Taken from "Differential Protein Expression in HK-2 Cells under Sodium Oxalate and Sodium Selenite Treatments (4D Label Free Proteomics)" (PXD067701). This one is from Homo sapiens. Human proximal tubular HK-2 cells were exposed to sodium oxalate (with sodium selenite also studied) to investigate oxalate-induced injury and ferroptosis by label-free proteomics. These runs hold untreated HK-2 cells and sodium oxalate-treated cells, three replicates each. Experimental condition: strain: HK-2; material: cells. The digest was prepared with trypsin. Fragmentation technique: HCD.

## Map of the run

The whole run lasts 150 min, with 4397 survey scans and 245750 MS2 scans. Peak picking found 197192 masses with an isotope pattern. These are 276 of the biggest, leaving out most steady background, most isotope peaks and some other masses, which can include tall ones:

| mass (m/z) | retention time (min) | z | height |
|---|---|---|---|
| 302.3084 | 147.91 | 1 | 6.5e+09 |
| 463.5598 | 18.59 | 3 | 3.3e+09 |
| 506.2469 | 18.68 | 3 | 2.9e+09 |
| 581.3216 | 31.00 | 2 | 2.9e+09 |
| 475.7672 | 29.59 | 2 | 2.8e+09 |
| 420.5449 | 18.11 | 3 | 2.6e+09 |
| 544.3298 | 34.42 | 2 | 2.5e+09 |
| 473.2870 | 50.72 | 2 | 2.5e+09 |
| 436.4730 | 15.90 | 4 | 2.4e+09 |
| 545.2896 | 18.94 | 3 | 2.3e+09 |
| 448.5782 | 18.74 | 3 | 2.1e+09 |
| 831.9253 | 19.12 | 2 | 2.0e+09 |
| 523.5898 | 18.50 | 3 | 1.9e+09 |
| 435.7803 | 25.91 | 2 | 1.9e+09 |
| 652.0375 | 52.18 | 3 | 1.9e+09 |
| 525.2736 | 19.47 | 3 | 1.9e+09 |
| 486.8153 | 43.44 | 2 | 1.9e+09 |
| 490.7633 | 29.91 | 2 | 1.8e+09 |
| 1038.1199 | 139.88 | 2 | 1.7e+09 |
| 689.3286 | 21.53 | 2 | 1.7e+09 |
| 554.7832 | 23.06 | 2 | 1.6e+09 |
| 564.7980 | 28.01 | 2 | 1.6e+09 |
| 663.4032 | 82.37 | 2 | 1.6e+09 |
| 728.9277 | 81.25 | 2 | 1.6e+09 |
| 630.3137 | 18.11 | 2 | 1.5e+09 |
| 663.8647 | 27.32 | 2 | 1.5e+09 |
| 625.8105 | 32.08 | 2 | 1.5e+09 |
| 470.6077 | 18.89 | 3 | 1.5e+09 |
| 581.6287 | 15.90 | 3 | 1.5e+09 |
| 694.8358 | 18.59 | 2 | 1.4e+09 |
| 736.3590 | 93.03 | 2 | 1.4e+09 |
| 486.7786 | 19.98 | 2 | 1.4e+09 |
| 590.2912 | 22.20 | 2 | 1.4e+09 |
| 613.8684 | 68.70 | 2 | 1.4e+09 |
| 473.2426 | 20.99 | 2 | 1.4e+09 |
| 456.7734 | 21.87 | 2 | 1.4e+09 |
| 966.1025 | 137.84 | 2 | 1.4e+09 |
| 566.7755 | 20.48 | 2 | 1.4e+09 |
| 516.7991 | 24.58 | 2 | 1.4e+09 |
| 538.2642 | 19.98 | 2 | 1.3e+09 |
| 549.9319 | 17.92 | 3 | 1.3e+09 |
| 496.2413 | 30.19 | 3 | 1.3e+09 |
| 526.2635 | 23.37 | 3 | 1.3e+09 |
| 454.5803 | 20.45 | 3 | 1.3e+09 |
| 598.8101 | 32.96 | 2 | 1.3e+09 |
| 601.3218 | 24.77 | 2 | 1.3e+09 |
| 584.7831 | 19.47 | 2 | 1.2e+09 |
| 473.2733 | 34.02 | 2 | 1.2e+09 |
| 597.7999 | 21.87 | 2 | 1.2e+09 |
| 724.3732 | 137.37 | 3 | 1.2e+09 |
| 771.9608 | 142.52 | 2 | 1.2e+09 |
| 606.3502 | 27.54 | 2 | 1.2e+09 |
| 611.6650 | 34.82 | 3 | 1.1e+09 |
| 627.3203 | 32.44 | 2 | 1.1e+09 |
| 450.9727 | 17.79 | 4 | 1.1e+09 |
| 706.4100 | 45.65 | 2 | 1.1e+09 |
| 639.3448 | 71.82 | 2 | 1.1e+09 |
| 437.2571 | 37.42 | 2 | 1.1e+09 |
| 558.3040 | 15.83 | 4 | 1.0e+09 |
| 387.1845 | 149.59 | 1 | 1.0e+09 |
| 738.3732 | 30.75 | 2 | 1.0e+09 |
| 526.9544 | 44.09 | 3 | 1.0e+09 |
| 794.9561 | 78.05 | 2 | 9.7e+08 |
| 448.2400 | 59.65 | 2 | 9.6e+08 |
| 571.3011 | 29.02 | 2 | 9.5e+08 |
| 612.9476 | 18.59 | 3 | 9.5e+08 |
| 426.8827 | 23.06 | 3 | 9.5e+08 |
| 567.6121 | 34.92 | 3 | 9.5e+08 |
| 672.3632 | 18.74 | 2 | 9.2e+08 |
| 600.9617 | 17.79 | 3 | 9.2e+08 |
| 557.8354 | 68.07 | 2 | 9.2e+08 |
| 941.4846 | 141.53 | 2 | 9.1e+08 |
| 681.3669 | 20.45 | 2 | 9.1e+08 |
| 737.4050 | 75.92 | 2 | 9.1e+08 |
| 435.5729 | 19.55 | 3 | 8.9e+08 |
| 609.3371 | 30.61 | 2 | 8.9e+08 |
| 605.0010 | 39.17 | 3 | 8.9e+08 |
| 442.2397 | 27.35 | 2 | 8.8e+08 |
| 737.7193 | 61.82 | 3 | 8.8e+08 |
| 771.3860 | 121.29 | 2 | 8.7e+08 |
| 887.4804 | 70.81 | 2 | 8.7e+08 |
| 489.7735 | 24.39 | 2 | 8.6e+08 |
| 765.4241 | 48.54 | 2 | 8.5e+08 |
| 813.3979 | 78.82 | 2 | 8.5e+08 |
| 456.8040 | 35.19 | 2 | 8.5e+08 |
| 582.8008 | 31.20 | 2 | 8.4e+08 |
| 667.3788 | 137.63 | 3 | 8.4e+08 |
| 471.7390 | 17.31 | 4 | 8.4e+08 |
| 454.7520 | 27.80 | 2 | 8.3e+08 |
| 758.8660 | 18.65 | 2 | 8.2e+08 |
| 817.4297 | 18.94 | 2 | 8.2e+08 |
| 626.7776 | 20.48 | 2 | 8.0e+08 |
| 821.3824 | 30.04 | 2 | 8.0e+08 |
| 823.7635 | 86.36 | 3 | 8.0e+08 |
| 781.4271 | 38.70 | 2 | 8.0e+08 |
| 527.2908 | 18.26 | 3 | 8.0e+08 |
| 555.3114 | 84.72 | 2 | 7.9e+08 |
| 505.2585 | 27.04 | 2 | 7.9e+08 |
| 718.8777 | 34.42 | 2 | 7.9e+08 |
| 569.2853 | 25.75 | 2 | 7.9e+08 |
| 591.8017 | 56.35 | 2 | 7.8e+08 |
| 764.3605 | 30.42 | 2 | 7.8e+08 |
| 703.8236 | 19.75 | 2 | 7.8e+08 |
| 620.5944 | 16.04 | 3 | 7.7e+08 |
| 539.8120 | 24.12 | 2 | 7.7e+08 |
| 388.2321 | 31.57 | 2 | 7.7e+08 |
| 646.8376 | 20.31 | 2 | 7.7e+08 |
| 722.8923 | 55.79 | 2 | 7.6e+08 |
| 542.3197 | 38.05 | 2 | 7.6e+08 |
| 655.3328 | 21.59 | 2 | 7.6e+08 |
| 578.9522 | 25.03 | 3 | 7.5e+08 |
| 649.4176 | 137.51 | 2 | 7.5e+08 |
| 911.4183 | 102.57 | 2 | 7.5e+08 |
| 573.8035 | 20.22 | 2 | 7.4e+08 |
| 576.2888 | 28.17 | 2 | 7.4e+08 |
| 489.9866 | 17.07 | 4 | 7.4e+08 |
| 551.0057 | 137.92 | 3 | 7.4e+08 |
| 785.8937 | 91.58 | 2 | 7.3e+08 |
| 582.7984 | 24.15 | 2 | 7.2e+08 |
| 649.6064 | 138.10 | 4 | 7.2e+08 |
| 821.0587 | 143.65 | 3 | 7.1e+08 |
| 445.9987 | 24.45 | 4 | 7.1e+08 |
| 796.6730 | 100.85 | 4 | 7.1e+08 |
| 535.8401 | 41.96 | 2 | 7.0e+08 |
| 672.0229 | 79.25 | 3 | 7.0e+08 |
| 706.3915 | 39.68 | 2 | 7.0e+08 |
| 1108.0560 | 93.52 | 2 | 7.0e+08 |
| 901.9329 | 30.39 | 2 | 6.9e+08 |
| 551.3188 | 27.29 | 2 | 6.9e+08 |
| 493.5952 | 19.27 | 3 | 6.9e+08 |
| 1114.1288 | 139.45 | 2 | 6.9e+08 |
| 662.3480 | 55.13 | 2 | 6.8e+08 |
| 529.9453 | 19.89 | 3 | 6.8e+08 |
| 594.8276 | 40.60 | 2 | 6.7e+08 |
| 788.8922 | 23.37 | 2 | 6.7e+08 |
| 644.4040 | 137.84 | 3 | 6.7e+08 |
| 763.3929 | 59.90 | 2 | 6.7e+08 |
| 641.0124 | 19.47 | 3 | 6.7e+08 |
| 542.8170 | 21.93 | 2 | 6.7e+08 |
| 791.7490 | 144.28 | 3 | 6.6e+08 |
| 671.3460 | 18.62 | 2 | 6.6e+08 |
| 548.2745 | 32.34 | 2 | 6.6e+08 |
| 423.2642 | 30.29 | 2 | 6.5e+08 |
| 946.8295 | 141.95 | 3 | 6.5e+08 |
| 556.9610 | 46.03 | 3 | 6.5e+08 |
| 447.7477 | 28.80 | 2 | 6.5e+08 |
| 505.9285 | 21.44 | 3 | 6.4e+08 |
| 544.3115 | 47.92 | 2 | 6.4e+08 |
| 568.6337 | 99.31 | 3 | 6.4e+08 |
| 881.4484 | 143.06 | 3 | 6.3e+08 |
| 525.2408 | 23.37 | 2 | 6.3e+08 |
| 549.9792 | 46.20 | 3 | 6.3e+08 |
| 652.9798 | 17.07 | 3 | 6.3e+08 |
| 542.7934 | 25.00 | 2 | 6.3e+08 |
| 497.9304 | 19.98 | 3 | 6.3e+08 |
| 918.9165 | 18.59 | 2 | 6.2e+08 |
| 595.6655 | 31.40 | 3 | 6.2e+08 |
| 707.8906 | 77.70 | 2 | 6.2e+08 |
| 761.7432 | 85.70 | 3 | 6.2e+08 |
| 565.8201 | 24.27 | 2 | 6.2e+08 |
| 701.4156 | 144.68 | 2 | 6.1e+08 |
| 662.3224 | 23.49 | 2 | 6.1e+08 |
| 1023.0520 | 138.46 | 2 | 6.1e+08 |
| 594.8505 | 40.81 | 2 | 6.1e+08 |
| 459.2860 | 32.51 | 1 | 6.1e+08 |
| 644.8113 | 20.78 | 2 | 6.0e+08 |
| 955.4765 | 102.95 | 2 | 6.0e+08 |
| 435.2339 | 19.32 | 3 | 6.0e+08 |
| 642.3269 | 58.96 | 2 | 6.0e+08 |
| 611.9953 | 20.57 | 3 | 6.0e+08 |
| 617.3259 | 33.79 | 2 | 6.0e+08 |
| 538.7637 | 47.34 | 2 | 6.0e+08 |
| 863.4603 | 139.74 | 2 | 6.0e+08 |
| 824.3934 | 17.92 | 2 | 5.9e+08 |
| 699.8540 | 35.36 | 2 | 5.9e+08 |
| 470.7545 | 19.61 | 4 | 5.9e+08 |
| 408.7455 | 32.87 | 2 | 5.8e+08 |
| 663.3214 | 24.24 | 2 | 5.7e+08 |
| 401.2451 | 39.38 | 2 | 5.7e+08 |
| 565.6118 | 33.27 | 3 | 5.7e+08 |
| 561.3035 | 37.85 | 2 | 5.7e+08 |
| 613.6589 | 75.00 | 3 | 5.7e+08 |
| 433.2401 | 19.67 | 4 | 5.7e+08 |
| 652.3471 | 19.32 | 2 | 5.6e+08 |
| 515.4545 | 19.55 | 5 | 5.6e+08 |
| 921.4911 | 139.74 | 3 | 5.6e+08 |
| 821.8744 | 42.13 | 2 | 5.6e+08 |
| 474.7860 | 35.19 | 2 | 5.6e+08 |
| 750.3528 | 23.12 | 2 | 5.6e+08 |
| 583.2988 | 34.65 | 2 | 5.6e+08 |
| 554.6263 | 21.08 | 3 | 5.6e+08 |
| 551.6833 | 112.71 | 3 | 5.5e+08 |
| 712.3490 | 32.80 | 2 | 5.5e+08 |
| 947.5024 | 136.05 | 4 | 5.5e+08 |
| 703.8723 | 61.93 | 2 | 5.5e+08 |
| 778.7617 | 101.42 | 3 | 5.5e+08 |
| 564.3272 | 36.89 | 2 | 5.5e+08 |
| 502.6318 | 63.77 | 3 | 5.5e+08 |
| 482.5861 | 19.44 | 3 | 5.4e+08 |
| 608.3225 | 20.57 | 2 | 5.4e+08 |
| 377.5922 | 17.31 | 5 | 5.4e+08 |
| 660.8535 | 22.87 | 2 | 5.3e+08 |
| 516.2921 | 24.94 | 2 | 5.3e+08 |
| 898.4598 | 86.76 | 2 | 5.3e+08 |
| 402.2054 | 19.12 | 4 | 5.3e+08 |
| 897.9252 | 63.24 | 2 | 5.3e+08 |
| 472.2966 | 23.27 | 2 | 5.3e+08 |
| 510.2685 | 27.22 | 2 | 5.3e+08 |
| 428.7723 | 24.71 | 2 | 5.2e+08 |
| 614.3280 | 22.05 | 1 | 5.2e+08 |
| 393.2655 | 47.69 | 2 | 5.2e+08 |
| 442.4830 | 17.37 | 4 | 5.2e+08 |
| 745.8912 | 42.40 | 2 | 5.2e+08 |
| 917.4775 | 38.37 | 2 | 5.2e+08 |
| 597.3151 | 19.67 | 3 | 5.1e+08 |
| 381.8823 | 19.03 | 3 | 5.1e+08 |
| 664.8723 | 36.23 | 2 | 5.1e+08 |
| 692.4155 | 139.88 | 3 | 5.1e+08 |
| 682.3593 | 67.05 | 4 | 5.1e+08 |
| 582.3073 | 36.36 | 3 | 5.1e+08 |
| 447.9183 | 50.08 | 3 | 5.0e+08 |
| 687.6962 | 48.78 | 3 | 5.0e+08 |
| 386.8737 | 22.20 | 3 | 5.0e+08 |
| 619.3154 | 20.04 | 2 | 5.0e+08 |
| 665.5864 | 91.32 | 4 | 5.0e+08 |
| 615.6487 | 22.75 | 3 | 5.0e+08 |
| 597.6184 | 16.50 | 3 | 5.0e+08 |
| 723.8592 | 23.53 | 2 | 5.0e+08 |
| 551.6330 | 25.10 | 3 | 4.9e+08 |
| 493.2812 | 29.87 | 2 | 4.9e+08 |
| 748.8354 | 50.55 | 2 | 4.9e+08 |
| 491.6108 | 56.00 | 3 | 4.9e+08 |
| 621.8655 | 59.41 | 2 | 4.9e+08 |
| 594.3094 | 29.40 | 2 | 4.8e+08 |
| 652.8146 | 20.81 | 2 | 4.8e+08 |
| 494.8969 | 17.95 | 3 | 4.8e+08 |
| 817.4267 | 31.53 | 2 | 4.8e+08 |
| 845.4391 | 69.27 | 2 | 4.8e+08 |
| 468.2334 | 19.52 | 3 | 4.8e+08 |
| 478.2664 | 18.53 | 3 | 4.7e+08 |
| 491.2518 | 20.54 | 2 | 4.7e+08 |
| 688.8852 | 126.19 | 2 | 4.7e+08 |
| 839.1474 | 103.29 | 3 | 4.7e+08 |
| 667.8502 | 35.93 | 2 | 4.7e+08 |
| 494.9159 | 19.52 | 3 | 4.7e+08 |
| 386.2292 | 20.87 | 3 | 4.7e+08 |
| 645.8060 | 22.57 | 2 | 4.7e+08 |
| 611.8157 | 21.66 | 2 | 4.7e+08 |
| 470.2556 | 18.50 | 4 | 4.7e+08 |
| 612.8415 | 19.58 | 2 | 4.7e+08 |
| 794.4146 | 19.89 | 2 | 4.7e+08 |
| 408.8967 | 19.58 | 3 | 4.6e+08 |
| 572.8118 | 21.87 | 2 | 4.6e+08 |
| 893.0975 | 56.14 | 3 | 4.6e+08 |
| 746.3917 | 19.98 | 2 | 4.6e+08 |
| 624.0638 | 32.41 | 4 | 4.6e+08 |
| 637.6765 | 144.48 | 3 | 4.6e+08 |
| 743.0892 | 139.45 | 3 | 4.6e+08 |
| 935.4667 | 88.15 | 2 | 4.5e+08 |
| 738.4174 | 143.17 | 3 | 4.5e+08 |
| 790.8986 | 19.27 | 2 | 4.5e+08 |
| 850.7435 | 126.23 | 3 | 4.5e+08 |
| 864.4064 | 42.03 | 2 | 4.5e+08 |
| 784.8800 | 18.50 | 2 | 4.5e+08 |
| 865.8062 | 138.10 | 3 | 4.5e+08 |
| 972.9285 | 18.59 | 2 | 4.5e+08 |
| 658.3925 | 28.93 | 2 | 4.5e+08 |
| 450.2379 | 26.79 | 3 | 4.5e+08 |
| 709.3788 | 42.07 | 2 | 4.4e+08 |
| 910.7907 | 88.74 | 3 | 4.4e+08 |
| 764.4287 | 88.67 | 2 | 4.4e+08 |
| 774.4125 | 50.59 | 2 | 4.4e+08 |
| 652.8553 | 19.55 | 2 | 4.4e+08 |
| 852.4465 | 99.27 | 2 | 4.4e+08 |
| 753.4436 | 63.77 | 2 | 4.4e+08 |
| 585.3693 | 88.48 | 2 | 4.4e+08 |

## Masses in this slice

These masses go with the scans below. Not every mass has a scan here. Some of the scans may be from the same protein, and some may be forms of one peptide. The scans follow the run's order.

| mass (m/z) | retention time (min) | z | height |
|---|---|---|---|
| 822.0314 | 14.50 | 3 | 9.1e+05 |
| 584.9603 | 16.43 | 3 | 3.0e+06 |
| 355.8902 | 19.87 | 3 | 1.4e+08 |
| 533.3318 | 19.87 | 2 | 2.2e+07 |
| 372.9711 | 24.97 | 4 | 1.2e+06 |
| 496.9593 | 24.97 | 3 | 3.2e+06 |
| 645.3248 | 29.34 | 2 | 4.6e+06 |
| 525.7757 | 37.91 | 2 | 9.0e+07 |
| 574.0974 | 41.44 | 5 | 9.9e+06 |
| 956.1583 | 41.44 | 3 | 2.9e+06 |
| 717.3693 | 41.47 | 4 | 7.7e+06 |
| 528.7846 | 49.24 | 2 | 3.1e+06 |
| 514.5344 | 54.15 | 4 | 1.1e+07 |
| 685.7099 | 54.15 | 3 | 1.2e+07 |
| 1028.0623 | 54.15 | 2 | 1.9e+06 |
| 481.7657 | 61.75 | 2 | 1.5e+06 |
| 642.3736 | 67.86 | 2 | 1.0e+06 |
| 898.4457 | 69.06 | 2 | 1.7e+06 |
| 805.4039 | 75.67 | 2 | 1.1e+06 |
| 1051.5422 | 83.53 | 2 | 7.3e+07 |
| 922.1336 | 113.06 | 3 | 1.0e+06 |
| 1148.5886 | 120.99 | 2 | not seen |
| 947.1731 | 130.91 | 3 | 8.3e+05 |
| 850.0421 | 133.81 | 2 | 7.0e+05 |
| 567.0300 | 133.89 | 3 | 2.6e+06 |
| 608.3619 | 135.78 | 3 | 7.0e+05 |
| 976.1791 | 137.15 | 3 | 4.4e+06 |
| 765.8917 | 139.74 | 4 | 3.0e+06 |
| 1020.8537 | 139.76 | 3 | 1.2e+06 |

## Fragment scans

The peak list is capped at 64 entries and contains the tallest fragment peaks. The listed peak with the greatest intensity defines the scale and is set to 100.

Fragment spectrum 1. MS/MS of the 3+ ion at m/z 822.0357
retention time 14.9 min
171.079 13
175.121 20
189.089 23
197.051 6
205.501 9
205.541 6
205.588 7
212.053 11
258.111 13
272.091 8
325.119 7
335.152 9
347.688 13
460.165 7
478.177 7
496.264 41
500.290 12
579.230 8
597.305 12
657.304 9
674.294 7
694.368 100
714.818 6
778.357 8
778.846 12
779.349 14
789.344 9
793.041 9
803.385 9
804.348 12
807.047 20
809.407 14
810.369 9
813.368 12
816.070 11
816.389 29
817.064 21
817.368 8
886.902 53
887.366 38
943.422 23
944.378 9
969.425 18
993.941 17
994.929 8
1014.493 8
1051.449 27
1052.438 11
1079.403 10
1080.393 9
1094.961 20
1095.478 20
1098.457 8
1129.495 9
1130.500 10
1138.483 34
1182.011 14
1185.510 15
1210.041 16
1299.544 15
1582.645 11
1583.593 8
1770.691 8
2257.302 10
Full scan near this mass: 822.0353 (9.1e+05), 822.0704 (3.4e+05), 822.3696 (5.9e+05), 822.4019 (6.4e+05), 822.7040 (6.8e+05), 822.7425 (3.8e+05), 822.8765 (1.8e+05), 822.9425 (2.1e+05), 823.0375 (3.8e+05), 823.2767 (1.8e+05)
Top candidate: TSSSDTLSEEKNSEC[Carbamidomethyl]DPTPSHR
Reliability: very strong
From: Fanconi anemia group D2 protein (FANCD2, Q9BXW9)
Interpreted peaks: 171.08 b(2)-H2O, 175.12 y(1), 189.09 b(2), 258.11 b(3)-H2O, 347.69 y(6)++, 460.17 b(5)-H2O, 478.18 b(5), 496.26 y(4), 579.23 b(6), 597.31 y(5), 674.29 b(7)-H2O, 694.37 y(6), 778.85 y(13)++, 779.35 b(8), 943.42 y(16)++, 969.43 y(8), 993.94 y(17)++, 1051.45 y(18)++, 1094.96 y(19)++, 1098.46 y(9), 1129.50 y(20)-H2O++, 1138.48 y(20)++, 1182.01 y(21)++, 1185.51 y(10), 1299.54 y(11), 1770.69 b(16)

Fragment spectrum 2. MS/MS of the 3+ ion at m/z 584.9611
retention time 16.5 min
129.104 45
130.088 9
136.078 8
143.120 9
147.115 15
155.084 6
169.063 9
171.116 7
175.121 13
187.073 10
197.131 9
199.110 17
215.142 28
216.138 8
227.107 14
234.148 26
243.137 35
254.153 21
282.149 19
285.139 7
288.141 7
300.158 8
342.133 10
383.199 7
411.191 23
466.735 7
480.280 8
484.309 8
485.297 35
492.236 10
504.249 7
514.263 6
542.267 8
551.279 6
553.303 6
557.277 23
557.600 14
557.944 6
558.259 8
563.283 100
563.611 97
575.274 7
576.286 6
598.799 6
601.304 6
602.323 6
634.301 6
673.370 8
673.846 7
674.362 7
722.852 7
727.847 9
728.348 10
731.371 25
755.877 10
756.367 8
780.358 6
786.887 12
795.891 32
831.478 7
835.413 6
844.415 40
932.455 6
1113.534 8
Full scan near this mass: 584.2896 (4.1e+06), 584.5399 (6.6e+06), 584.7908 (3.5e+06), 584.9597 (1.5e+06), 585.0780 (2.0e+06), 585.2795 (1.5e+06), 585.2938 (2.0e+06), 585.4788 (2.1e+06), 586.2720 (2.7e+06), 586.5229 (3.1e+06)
Top candidate: IEPGTAADSQQIHEEK
Reliability: strong
From: Fanconi anemia group D2 protein (FANCD2, Q9BXW9)
Interpreted peaks: 129.10 y(1)-H2O, 130.09 y(1)-NH3, 147.12 y(1), 215.14 a(2), 243.14 b(2), 383.20 y(6)-H2O++, 542.27 y(4), 551.28 b(6)-H2O, 1113.53 y(9)

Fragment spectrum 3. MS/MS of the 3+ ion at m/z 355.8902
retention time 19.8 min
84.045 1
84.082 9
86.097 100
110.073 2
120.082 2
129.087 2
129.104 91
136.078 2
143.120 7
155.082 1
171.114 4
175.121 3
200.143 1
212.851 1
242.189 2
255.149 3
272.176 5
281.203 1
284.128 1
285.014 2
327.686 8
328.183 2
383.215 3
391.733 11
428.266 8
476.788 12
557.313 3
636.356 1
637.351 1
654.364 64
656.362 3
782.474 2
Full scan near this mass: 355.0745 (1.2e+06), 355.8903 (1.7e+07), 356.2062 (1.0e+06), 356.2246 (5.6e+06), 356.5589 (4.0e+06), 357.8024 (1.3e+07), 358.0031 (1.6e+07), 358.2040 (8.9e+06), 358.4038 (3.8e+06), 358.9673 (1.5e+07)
Top candidate: IGLKPEGVPR
Reliability: very strong
From: Sodium/potassium-transporting ATPase subunit beta-3 (ATP1B3, P54709)
Interpreted peaks: 84.05 imm(E-H2O), 84.08 imm(K-NH3), 86.10 imm(L/I), 143.12 a(2), 171.11 b(2), 175.12 y(1), 242.19 int LK, 255.15 y(2)-NH3, 272.18 y(2), 284.13 int PEG, 327.69 y(6)++, 391.73 y(7)++, 428.27 y(4), 476.79 y(9)++, 557.31 y(5), 636.36 y(6)-H2O, 654.36 y(6)

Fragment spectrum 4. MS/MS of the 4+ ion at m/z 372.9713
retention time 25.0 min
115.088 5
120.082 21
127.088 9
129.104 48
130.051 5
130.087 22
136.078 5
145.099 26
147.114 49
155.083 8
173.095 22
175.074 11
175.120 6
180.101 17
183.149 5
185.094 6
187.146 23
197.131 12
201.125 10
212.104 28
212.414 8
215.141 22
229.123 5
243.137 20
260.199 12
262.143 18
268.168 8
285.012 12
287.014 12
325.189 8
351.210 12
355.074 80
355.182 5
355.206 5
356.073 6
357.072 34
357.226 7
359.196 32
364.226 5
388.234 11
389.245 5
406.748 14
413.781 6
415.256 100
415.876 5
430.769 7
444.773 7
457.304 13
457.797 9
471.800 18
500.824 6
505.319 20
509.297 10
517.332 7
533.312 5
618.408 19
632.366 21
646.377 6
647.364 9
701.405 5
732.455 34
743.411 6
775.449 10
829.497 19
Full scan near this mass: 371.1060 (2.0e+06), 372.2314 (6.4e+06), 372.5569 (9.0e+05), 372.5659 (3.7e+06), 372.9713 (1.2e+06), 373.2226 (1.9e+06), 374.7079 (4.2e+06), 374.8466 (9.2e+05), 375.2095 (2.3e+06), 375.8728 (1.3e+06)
Top candidate: LEVKPHALELPDK
Reliability: very strong
From: Ribosomal protein uL30-like (RPL7L1, Q6DKI1)
Interpreted peaks: 129.10 y(1)-H2O, 130.09 y(1)-NH3, 147.11 y(1), 180.10 y(3)++, 215.14 a(2), 243.14 b(2), 262.14 y(2), 359.20 y(3), 388.23 b(7)++, 444.77 b(8)++, 509.30 b(9)++, 775.45 b(7)

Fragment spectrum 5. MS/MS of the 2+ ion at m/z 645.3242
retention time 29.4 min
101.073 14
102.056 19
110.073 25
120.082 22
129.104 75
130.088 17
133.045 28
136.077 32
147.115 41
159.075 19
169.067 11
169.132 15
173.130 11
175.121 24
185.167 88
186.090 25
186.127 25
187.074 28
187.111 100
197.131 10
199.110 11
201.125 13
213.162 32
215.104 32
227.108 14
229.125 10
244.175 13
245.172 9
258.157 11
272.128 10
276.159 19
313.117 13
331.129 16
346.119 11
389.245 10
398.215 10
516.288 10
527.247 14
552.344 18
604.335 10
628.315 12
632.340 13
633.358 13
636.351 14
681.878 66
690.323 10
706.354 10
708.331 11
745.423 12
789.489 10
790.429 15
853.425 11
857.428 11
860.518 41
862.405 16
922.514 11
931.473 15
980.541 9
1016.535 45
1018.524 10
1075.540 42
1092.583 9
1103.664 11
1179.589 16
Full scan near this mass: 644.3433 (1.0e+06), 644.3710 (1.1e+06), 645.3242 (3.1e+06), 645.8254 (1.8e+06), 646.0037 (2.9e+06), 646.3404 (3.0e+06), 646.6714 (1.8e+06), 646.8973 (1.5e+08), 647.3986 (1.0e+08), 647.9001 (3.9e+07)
Top candidate: DVGSADIQDLEK
Reliability: very strong
From: Signal recognition particle receptor subunit beta (SRPRB, Q9Y5M8)
Interpreted peaks: 101.07 imm(Q), 102.06 imm(E), 129.10 y(1)-H2O, 130.09 y(1)-NH3, 147.12 y(1), 187.11 a(2), 215.10 b(2), 272.13 b(3), 276.16 y(2), 331.13 int GSAD, 389.25 y(3), 632.34 y(5), 745.42 y(6), 1018.52 y(9), 1075.54 y(10)

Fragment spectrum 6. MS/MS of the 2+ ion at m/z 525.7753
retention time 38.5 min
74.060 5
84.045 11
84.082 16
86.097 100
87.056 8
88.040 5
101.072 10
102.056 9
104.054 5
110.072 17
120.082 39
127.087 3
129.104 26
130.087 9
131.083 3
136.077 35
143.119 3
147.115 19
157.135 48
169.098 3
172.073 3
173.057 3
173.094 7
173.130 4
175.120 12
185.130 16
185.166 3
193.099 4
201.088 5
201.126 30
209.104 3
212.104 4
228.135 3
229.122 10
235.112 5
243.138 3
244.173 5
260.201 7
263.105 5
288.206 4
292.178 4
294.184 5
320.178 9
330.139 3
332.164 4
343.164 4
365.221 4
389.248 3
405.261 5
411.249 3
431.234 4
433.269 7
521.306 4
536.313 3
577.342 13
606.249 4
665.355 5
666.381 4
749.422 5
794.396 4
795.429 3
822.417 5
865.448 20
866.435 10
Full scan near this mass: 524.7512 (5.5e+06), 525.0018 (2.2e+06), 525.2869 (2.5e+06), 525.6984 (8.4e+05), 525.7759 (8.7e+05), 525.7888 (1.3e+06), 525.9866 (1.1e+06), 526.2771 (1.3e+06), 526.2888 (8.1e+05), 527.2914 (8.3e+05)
Top candidate: DLNMPAYVK
Reliability: very weak
From: SH2/SH3 adapter protein NCK1 (NCK1, P16333), if the peptide is right
Interpreted peaks: 84.08 imm(K-NH3), 86.10 imm(L/I), 87.06 imm(N), 88.04 a(1), 104.05 imm(M), 129.10 y(1)-H2O, 130.09 y(1)-NH3, 136.08 imm(Y), 147.12 y(1), 201.13 a(2), 229.12 b(2), 332.16 int PAY, 343.16 b(3), 431.23 int PAYV, 577.34 y(5), 822.42 y(7)

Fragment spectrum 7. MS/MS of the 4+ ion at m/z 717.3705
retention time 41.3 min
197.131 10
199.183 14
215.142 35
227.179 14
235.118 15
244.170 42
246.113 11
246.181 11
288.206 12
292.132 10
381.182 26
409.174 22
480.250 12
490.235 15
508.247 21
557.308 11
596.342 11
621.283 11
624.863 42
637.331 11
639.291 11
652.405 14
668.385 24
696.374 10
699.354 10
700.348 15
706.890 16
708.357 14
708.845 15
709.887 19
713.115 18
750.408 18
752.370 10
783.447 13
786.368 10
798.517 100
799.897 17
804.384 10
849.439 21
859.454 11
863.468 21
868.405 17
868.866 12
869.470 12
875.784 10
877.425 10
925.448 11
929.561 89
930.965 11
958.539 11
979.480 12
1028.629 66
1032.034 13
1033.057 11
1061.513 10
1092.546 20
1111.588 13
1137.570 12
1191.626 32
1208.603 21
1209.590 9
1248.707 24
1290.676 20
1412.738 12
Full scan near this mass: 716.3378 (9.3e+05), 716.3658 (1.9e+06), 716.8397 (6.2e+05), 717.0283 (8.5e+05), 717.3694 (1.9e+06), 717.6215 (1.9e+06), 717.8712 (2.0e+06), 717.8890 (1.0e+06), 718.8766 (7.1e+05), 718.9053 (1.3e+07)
Top candidate: ELESAHHPFTAPHPSDIHLLYTEPK
Reliability: strong
From: Aspartate--tRNA ligase, mitochondrial (DARS2, Q6PI48)
Interpreted peaks: 215.14 a(2), 244.17 y(2), 557.31 y(9)++, 637.33 y(5), 706.89 y(12)++, 713.12 precursor-NH3++++, 750.41 y(6), 786.37 b(7)-H2O, 859.45 y(15)++, 868.41 b(16)-H2O++, 1032.03 y(18)++, 1412.74 y(12)

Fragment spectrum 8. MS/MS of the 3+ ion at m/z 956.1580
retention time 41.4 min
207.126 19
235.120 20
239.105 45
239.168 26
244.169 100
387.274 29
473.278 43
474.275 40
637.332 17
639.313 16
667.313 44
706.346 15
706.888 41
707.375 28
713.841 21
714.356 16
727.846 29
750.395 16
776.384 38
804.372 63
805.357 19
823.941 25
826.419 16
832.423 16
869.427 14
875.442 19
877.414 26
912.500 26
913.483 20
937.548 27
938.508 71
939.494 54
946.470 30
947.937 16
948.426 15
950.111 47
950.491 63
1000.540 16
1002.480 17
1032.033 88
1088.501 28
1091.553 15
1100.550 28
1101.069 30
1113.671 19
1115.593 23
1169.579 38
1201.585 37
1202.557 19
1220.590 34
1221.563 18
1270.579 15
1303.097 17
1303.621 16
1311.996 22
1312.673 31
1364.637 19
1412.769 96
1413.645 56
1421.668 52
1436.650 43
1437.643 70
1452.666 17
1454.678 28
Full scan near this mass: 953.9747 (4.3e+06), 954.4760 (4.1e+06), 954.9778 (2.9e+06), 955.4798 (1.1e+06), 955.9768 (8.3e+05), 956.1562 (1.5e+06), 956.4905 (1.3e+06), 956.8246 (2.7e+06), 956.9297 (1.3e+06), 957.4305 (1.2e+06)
The same neutral mass as scan 7, in a different charge state and at about the same time. The peaks in common include that scan's y(2), y(5), y(6), y(12), y(12)++ and y(18)++.
Top candidate: ELESAHHPFTAPHPSDIHLLYTEPK
Reliability: very strong
From: Aspartate--tRNA ligase, mitochondrial (DARS2, Q6PI48)
Interpreted peaks: 207.13 int HP-CO, 235.12 int HP, 244.17 y(2), 637.33 y(5), 639.31 a(6), 667.31 b(6), 706.89 y(12)++, 727.85 b(13)++, 750.40 y(6), 776.38 b(14)++, 804.37 b(7), 823.94 y(14)++, 875.44 y(23)+++, 877.41 b(16)++, 950.49 precursor-NH3+++, 1000.54 y(8), 1002.48 b(18)++, 1032.03 y(18)++, 1091.55 y(19)-H2O++, 1100.55 y(19)++, 1202.56 b(11)-H2O, 1220.59 b(11), 1303.62 y(23)-H2O++, 1312.67 y(23)++, 1412.77 y(12), 1436.65 b(13)-H2O, 1437.64 b(13)-H2O isotope, 1454.68 b(13)

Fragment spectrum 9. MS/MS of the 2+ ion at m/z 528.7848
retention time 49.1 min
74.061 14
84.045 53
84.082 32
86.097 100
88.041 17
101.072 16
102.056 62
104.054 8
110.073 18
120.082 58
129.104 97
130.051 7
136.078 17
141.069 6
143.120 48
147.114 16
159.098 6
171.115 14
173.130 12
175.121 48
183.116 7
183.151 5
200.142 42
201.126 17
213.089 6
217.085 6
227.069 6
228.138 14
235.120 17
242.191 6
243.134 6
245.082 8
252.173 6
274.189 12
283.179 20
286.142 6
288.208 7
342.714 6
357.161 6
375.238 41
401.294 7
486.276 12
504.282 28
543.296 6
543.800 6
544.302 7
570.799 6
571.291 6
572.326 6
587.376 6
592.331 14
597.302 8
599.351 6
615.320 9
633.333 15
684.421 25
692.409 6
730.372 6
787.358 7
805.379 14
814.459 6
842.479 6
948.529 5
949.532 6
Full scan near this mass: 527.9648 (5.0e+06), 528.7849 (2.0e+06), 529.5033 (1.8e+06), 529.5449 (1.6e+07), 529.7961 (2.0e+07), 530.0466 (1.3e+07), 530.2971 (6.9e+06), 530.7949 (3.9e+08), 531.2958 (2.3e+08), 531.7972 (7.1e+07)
Top candidate: EDQPWLLR
Reliability: strong
From: General transcription factor IIF subunit 1 (GTF2F1, P35269)
Interpreted peaks: 84.05 imm(E-H2O), 86.10 imm(L/I), 88.04 imm(D), 101.07 imm(Q), 102.06 a(1), 175.12 y(1), 217.09 a(2), 227.07 b(2)-H2O, 245.08 b(2), 288.21 y(2), 342.71 y(5)++, 401.29 y(3), 587.38 y(4), 684.42 y(5)

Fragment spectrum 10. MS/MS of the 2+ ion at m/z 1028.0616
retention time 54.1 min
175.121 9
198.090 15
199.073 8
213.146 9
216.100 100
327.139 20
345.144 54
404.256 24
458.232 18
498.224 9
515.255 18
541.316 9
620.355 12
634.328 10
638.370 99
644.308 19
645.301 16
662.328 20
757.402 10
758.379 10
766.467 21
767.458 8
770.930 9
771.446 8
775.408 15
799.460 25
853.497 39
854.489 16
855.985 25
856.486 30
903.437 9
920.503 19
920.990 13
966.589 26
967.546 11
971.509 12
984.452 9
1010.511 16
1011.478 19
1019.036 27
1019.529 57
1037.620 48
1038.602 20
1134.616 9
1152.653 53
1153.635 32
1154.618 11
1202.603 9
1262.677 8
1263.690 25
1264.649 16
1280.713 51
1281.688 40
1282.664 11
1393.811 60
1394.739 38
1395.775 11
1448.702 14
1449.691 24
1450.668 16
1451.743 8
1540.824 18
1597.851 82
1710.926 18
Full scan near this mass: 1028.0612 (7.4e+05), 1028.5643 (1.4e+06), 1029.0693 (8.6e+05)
Top candidate: NTEIGFLQDALSKPHGTVK
Reliability: very strong
From: Aspartate--tRNA ligase, mitochondrial (DARS2, Q6PI48)
Interpreted peaks: 198.09 b(2)-H2O, 199.07 b(2)-NH3, 216.10 b(2), 327.14 b(3)-H2O, 345.14 b(3), 404.26 y(4), 458.23 b(4), 498.22 b(5)-NH3, 515.26 b(5), 541.32 y(5), 620.36 y(6)-H2O, 634.33 a(6), 638.37 y(6), 644.31 b(6)-H2O, 645.30 b(6)-NH3, 662.33 b(6), 757.40 b(7)-H2O, 758.38 b(7)-NH3, 766.47 y(7), 770.93 y(14)++, 775.41 b(7), 799.46 y(15)++, 853.50 y(8), 855.99 y(16)++, 856.49 y(16)++ isotope, 920.50 y(17)++, 966.59 y(9), 1019.04 precursor-H2O++, 1019.53 precursor-NH3++, 1037.62 y(10), 1152.65 y(11), 1202.60 b(11), 1262.68 y(12)-H2O, 1263.69 y(12)-NH3, 1280.71 y(12), 1393.81 y(13)

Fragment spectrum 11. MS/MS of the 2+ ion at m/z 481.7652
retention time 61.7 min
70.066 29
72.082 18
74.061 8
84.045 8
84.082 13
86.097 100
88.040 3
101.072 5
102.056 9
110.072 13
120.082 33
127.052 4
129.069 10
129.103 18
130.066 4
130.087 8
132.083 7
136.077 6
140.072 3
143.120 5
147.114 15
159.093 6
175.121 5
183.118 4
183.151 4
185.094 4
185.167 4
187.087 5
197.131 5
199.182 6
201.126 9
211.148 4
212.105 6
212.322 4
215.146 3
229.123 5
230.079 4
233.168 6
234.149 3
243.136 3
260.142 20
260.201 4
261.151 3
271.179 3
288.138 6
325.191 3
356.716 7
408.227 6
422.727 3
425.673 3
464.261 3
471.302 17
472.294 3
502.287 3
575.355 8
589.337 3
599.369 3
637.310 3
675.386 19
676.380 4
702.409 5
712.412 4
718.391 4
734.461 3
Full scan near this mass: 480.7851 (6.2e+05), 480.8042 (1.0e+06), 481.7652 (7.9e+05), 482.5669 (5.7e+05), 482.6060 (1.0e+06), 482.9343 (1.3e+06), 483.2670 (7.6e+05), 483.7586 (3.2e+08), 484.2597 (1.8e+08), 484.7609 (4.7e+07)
Top candidate: TWGFPNLK
Reliability: strong
From: Ribosomal protein uL30-like (RPL7L1, Q6DKI1)
Interpreted peaks: 70.07 imm(P), 74.06 a(1), 84.08 imm(K-NH3), 86.10 imm(L/I), 120.08 imm(F), 129.10 y(1)-H2O, 130.09 y(1)-NH3, 147.11 y(1), 159.09 imm(W), 212.11 int PN, 260.14 a(2), 260.20 y(2), 288.14 b(2), 325.19 int PNL, 422.73 y(7)-NH3++, 471.30 y(4), 675.39 y(6)

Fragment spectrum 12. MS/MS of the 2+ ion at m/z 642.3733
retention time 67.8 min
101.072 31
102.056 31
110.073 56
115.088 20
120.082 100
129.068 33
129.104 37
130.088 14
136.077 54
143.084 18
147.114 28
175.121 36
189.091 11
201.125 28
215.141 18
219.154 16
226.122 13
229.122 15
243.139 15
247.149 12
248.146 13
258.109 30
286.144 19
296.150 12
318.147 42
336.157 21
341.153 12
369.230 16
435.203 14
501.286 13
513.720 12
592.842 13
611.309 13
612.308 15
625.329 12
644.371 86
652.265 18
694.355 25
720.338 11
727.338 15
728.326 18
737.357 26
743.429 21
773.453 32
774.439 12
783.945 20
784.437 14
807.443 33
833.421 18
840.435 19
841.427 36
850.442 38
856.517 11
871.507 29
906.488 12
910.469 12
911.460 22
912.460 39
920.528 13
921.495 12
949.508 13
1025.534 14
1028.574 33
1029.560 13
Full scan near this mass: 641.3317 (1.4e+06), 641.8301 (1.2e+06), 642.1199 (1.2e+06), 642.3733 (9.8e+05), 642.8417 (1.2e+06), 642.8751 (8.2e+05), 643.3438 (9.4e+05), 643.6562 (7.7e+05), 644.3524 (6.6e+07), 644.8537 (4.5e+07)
Top candidate: AALGDLVPSAELK
Reliability: very strong
From: TBC1 domain family member 2A (TBC1D2, Q9BYX2)
Interpreted peaks: 102.06 imm(E), 115.09 a(2), 129.10 y(1)-H2O, 130.09 y(1)-NH3, 143.08 b(2), 147.11 y(1), 644.37 y(6), 743.43 y(7), 856.52 y(8), 1028.57 y(10)

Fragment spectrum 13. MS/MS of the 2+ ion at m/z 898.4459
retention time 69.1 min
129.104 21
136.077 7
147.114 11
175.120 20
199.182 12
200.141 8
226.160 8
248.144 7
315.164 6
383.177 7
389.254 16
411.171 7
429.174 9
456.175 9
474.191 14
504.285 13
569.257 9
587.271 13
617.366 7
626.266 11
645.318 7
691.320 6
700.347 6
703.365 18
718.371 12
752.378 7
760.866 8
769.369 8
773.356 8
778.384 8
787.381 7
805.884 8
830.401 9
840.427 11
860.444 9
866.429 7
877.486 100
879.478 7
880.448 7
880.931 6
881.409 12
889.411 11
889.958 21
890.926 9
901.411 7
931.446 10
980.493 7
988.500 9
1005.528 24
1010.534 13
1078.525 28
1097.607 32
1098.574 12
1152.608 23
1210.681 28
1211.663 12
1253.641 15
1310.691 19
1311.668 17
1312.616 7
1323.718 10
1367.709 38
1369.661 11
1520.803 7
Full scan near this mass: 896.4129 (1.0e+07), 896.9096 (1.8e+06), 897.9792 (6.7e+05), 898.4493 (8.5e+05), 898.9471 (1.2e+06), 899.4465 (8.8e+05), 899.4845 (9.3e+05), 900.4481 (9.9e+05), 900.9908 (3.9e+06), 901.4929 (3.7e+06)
Top candidate: ADGGGAGGTFQPYLDTLR
Reliability: very strong
From: Signal recognition particle receptor subunit beta (SRPRB, Q9Y5M8)
Interpreted peaks: 136.08 imm(Y), 175.12 y(1), 389.25 y(3), 411.17 b(6)-H2O, 429.17 b(6), 504.29 y(4), 617.37 y(5), 626.27 b(9)-H2O, 860.44 y(7)-NH3, 877.49 y(7), 988.50 y(8)-NH3, 1005.53 y(8), 1152.61 y(9), 1253.64 y(10), 1310.69 y(11), 1367.71 y(12)

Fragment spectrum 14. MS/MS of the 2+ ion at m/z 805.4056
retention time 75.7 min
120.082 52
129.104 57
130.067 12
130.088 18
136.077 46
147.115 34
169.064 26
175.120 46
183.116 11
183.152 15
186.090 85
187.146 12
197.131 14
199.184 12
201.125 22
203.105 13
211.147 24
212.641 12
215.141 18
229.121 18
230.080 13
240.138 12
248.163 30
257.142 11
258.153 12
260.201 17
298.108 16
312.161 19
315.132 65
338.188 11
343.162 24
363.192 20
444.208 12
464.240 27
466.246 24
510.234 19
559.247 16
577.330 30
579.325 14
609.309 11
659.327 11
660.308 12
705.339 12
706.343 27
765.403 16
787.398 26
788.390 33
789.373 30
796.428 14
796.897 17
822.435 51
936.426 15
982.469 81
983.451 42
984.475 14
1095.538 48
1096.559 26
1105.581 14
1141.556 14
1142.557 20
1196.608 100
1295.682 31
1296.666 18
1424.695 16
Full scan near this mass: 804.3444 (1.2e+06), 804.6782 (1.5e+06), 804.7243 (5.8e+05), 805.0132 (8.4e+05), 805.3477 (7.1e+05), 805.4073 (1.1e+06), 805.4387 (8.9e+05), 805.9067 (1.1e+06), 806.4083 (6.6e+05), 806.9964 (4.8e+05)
Top candidate: GQEVTLC[Carbamidomethyl]GWIQYR
Reliability: very strong
From: Aspartate--tRNA ligase, mitochondrial (DARS2, Q6PI48)
Interpreted peaks: 136.08 imm(Y), 169.06 b(2)-NH3, 175.12 y(1), 186.09 b(2), 298.11 b(3)-NH3, 315.13 b(3), 338.19 y(2), 466.25 y(3), 579.33 y(4), 765.40 y(5), 796.90 precursor-NH3++, 822.44 y(6), 982.47 y(7), 1095.54 y(8), 1196.61 y(9), 1295.68 y(10), 1424.70 y(11)

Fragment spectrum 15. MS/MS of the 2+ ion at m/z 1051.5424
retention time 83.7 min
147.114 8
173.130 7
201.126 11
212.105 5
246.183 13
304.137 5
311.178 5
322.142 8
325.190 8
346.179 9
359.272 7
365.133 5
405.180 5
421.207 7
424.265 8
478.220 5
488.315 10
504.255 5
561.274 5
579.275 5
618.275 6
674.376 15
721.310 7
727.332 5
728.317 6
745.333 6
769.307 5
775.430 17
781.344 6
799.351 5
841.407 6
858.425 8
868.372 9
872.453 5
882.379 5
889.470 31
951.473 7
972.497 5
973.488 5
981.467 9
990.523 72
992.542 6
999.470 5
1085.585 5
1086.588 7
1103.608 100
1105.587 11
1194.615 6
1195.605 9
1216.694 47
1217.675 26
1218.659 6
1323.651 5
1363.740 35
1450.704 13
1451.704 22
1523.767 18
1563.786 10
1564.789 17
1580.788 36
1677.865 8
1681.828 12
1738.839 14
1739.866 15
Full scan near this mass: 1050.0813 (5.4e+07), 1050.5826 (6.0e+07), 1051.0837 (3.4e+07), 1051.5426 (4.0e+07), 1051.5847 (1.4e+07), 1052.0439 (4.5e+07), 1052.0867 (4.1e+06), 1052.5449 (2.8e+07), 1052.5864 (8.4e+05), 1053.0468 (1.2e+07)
Top candidate: unidentified

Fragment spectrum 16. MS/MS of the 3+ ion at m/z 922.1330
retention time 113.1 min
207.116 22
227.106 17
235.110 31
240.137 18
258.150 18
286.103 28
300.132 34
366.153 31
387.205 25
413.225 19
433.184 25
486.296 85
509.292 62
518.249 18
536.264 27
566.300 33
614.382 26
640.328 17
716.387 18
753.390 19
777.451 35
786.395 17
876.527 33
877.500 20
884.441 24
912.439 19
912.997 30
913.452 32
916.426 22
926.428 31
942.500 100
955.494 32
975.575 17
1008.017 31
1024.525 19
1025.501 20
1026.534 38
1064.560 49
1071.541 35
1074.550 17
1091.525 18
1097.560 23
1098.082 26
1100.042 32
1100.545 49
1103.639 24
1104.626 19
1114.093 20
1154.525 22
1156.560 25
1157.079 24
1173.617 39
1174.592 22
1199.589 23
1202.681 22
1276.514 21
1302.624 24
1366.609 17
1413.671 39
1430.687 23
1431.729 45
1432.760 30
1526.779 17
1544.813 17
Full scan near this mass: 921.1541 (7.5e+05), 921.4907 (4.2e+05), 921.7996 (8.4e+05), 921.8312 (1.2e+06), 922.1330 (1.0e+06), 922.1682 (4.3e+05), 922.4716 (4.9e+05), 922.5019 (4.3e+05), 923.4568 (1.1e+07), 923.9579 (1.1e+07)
Top candidate: LQYDVYQYFLPENDLTEEMLLK
Reliability: very weak
From: Transmembrane 7 superfamily member 3 (TM7SF3, Q9NS93), if the peptide is right
Interpreted peaks: 387.21 b(3)-H2O, 916.43 precursor-NH3+++, 1074.55 y(9)-NH3, 1413.67 b(11)-NH3, 1430.69 b(11), 1431.73 y(12), 1526.78 y(13)-H2O, 1544.81 y(13)

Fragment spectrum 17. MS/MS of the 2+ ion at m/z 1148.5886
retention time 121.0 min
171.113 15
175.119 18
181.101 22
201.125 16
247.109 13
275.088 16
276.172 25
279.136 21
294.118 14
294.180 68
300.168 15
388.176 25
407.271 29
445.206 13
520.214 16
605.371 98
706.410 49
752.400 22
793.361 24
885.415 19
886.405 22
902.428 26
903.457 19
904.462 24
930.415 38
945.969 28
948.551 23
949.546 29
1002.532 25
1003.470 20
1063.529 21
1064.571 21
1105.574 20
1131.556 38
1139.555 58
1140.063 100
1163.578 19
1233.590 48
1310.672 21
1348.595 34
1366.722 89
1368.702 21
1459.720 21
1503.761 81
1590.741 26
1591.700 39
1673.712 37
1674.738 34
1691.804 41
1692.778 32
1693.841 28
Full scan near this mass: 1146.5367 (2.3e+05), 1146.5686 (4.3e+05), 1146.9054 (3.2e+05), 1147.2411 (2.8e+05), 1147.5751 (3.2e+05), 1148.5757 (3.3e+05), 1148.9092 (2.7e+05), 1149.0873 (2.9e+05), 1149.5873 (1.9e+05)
Top candidate: EYLC[Carbamidomethyl]NLHGFVDIETPTLFK
Reliability: very strong
From: Aspartate--tRNA ligase, mitochondrial (DARS2, Q6PI48)
Interpreted peaks: 276.17 y(2)-H2O, 294.18 y(2), 407.27 y(3), 605.37 y(5), 706.41 y(6), 752.40 y(13)++, 793.36 b(6), 886.41 b(15)-NH3++, 902.43 a(7), 930.42 b(7), 945.97 y(16)++, 948.55 y(8), 1002.53 y(17)++, 1139.56 precursor-H2O++, 1140.06 precursor-NH3++, 1233.59 b(10), 1348.60 b(11), 1366.72 y(12), 1503.76 y(13), 1590.74 b(13), 1674.74 b(14)-NH3, 1691.80 b(14)

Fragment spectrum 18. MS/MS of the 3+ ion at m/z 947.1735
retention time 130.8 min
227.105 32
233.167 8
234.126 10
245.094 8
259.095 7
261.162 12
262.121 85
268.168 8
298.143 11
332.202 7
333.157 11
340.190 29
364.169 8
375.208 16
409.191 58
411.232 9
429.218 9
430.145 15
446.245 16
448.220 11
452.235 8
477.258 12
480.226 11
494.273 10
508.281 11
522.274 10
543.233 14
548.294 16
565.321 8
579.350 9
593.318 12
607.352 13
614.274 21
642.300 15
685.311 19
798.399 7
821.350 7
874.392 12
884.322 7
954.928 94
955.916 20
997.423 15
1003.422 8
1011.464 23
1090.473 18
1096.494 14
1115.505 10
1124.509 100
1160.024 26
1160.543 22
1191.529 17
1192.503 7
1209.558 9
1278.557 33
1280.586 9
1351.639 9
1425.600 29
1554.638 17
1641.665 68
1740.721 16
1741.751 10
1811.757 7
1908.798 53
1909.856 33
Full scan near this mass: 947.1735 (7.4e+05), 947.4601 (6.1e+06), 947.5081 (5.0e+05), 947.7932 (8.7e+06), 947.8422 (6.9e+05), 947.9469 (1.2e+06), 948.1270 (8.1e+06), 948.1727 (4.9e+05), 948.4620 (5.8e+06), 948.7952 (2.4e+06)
Top candidate: AHNAVVTSAIFAPNPSLMLSLDVQSEK
Reliability: weak
From: WD repeat-containing protein 44 (WDR44, Q5JSH3), if the peptide is right
Interpreted peaks: no ion series assigned

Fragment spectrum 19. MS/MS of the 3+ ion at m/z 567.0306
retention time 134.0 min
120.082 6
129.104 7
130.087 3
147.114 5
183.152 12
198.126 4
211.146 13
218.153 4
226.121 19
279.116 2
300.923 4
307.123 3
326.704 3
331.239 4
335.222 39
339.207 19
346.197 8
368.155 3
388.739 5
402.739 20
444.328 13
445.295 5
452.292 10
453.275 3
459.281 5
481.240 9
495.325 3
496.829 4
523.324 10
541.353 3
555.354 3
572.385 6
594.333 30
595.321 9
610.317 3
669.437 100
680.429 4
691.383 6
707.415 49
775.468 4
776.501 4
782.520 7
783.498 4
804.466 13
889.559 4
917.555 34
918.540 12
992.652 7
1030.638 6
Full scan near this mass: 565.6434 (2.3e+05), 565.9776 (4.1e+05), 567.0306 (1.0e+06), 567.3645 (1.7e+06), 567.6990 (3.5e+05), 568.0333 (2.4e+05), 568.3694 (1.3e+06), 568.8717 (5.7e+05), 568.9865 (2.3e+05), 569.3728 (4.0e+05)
Top candidate: LTEHLIPLLPQLLAK
Reliability: very strong
From: Cohesin subunit SA-3 (STAG3, Q9UJ98)
Interpreted peaks: 129.10 y(1)-H2O, 130.09 y(1)-NH3, 147.11 y(1), 183.15 int IP-CO, 198.13 int PQ-CO, 211.15 int IP, 218.15 y(2), 226.12 int PQ, 326.70 y(6)-NH3++, 331.24 y(3), 335.22 y(6)++, 339.21 int LPQ, 402.74 b(7)++, 444.33 y(4), 452.29 int LLPQ, 459.28 b(8)++, 481.24 b(4), 496.83 y(9)++, 555.35 y(5)-NH3, 572.39 y(5), 594.33 b(5), 669.44 y(6), 707.42 b(6), 782.52 y(7), 804.47 b(7), 889.56 a(8), 917.56 b(8), 992.65 y(9), 1030.64 b(9)

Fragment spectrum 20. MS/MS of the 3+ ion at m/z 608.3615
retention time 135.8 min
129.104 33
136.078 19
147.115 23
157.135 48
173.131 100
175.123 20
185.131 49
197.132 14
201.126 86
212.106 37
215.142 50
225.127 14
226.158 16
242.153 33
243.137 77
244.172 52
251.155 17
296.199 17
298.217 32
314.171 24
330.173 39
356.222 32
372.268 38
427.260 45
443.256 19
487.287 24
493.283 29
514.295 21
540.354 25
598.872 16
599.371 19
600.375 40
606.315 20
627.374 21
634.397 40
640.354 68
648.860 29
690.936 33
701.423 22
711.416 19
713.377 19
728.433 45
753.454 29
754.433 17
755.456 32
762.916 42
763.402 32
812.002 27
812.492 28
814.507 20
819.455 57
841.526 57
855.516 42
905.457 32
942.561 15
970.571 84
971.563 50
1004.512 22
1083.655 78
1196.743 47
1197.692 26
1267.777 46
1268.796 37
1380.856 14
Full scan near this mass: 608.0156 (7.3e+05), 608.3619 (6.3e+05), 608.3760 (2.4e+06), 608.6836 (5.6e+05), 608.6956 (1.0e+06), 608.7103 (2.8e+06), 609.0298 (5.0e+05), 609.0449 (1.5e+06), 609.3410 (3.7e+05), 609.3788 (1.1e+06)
Top candidate: HLELFLQQLQEVVVK
Reliability: strong
From: Cohesin subunit SA-3 (STAG3, Q9UJ98)
Interpreted peaks: 129.10 y(1)-H2O, 147.12 y(1), 173.13 y(3)++, 251.16 b(2), 493.28 b(4), 640.35 b(5), 701.42 y(6), 814.51 y(7)

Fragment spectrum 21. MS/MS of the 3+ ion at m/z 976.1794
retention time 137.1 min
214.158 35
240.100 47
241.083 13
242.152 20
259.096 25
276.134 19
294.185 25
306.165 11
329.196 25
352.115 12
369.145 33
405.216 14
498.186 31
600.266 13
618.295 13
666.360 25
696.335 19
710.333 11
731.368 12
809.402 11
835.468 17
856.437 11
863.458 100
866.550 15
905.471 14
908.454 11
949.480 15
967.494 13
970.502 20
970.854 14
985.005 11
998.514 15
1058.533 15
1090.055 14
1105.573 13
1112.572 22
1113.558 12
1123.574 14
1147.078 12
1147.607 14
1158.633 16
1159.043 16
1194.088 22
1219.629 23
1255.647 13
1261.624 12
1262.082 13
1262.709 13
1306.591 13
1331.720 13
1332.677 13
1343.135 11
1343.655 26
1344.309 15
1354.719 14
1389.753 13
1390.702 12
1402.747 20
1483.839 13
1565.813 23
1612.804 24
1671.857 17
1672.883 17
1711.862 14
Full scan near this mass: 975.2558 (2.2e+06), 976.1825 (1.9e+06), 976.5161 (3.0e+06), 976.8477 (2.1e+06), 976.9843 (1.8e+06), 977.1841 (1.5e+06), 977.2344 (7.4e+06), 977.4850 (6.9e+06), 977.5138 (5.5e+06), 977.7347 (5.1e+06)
Top candidate: QLYTELLQEHGPQGLNELPAFIEMR
Reliability: strong
From: Cohesin subunit SA-3 (STAG3, Q9UJ98)
Interpreted peaks: 214.16 a(2), 242.15 b(2), 306.17 y(2), 405.22 b(3), 731.37 b(6)-NH3, 863.46 y(7), 967.49 b(17)-NH3++, 970.50 precursor-NH3+++, 1090.06 y(19)++, 1105.57 y(9), 1219.63 y(10), 1255.65 b(10), 1261.62 y(22)++, 1332.68 y(11), 1389.75 y(12), 1390.70 y(24)-H2O++, 1671.86 y(15)

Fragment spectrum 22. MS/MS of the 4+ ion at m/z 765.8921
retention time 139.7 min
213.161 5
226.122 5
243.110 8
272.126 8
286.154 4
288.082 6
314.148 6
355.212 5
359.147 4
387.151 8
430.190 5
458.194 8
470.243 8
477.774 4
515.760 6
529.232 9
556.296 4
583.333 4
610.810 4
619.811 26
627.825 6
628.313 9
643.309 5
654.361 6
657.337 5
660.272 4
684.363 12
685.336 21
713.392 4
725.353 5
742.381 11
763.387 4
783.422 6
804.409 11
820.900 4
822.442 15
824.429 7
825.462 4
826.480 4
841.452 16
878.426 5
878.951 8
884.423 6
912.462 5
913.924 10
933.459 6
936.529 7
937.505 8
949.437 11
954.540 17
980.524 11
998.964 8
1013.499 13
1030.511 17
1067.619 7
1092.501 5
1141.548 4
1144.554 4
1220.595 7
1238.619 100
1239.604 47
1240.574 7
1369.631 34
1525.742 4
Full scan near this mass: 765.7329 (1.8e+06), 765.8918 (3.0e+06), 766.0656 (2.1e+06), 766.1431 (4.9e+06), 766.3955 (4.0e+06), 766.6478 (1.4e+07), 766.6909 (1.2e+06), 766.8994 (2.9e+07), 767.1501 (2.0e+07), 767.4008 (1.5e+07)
Top candidate: HAEPAVLEAGAHALYLLC[Carbamidomethyl]NPEFTFFSR
Reliability: strong
From: Cohesin subunit SA-3 (STAG3, Q9UJ98)
Interpreted peaks: 515.76 y(8)++, 556.30 y(4), 627.83 b(13)++, 657.34 y(5), 684.36 b(14)++, 804.41 y(6), 822.44 b(16)++, 933.46 y(7), 1013.50 y(8)-NH3, 1030.51 y(8), 1144.55 y(9)

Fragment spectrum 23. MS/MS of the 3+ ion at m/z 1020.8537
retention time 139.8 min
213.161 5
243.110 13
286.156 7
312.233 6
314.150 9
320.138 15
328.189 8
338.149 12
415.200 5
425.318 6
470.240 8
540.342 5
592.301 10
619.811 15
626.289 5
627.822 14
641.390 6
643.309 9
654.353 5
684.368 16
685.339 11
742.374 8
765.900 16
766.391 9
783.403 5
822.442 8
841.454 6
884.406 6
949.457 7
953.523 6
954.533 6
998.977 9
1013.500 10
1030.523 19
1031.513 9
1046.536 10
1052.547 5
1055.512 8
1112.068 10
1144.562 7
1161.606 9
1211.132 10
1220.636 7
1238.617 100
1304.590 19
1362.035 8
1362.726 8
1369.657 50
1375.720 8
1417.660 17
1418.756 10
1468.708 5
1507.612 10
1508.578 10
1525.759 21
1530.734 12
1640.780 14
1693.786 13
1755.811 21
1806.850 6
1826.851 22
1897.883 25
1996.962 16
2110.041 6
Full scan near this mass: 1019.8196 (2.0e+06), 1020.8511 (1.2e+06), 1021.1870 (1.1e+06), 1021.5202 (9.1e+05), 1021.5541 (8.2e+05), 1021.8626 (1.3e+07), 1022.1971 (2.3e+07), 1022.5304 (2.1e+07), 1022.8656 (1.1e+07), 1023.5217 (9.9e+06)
The same neutral mass as scan 22, at another charge and at about the same time. Shared peaks include scan 22's b(13)++, b(14)++, b(16)++, y(8) and y(9).
Top candidate: HAEPAVLEAGAHALYLLC[Carbamidomethyl]NPEFTFFSR
Reliability: strong
From: Cohesin subunit SA-3 (STAG3, Q9UJ98)
Interpreted peaks: 320.14 b(3)-H2O, 338.15 b(3), 592.30 b(12)++, 627.82 b(13)++, 684.37 b(14)++, 765.90 b(15)++, 822.44 b(16)++, 1013.50 y(8)-NH3, 1030.52 y(8), 1046.54 b(11), 1144.56 y(9), 1304.59 y(10), 1417.66 y(11), 1530.73 y(12), 1693.79 y(13), 1996.96 y(16)-H2O, 2110.04 b(20)-H2O

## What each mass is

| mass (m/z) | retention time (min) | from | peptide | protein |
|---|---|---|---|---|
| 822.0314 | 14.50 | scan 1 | TSSSDTLSEEKNSEC[Carbamidomethyl]DPTPSHR | FANCD2 |
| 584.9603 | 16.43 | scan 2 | IEPGTAADSQQIHEEK | FANCD2 |
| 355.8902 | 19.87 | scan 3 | IGLKPEGVPR | ATP1B3 |
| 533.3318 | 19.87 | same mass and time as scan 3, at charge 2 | IGLKPEGVPR | ATP1B3 |
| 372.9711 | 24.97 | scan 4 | LEVKPHALELPDK | RPL7L1 |
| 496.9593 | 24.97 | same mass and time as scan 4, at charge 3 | LEVKPHALELPDK | RPL7L1 |
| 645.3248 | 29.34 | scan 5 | DVGSADIQDLEK | SRPRB |
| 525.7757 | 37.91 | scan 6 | DLNMPAYVK (only a guess) | NCK1, if the peptide is right |
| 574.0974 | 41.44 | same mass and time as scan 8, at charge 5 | ELESAHHPFTAPHPSDIHLLYTEPK | DARS2 |
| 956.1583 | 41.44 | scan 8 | ELESAHHPFTAPHPSDIHLLYTEPK | DARS2 |
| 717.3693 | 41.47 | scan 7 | ELESAHHPFTAPHPSDIHLLYTEPK | DARS2 |
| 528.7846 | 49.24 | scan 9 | EDQPWLLR | GTF2F1 |
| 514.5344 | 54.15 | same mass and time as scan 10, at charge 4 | NTEIGFLQDALSKPHGTVK | DARS2 |
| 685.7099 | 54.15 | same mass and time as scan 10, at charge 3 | NTEIGFLQDALSKPHGTVK | DARS2 |
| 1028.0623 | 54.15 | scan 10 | NTEIGFLQDALSKPHGTVK | DARS2 |
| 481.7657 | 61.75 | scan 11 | TWGFPNLK | RPL7L1 |
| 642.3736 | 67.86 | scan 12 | AALGDLVPSAELK | TBC1D2 |
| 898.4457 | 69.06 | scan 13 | ADGGGAGGTFQPYLDTLR | SRPRB |
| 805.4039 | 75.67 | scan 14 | GQEVTLC[Carbamidomethyl]GWIQYR | DARS2 |
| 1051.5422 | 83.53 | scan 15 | not assigned | - |
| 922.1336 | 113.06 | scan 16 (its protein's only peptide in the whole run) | LQYDVYQYFLPENDLTEEMLLK (only a guess) | TM7SF3, if the peptide is right (rests on one peptide) |
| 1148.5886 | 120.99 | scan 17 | EYLC[Carbamidomethyl]NLHGFVDIETPTLFK | DARS2 |
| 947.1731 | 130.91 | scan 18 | AHNAVVTSAIFAPNPSLMLSLDVQSEK (only a guess) | WDR44, if the peptide is right |
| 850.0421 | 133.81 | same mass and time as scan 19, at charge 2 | LTEHLIPLLPQLLAK | STAG3 |
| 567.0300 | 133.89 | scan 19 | LTEHLIPLLPQLLAK | STAG3 |
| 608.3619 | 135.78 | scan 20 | HLELFLQQLQEVVVK | STAG3 |
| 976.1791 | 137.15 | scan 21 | QLYTELLQEHGPQGLNELPAFIEMR | STAG3 |
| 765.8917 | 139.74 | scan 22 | HAEPAVLEAGAHALYLLC[Carbamidomethyl]NPEFTFFSR | STAG3 |
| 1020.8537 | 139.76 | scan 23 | HAEPAVLEAGAHALYLLC[Carbamidomethyl]NPEFTFFSR | STAG3 |

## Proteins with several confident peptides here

- Scans 1 and 2: 2 peptides of Fanconi anemia group D2 protein (FANCD2, Q9BXW9). These scans cover residues 879-900 and 1249-1264 of its 1451 residues.
- Scans 4 and 11: 2 peptides of Ribosomal protein uL30-like (RPL7L1, Q6DKI1). These scans cover residues 81-93 and 148-155 of its 255 residues.
- Scans 5 and 13: 2 peptides of Signal recognition particle receptor subunit beta (SRPRB, Q9Y5M8). These scans cover residues 10-27 and 254-265 of its 271 residues.
- Scans 7, 8, 10, 14 and 17: 4 peptides of Aspartate--tRNA ligase, mitochondrial (DARS2, Q6PI48). These scans cover residues 63-75, 199-217, 350-368 and 496-520 of its 645 residues.
- Scans 19, 20, 21, 22 and 23: 4 peptides of Cohesin subunit SA-3 (STAG3, Q9UJ98). These scans cover residues 576-590, 621-662 and 934-958 of its 1225 residues.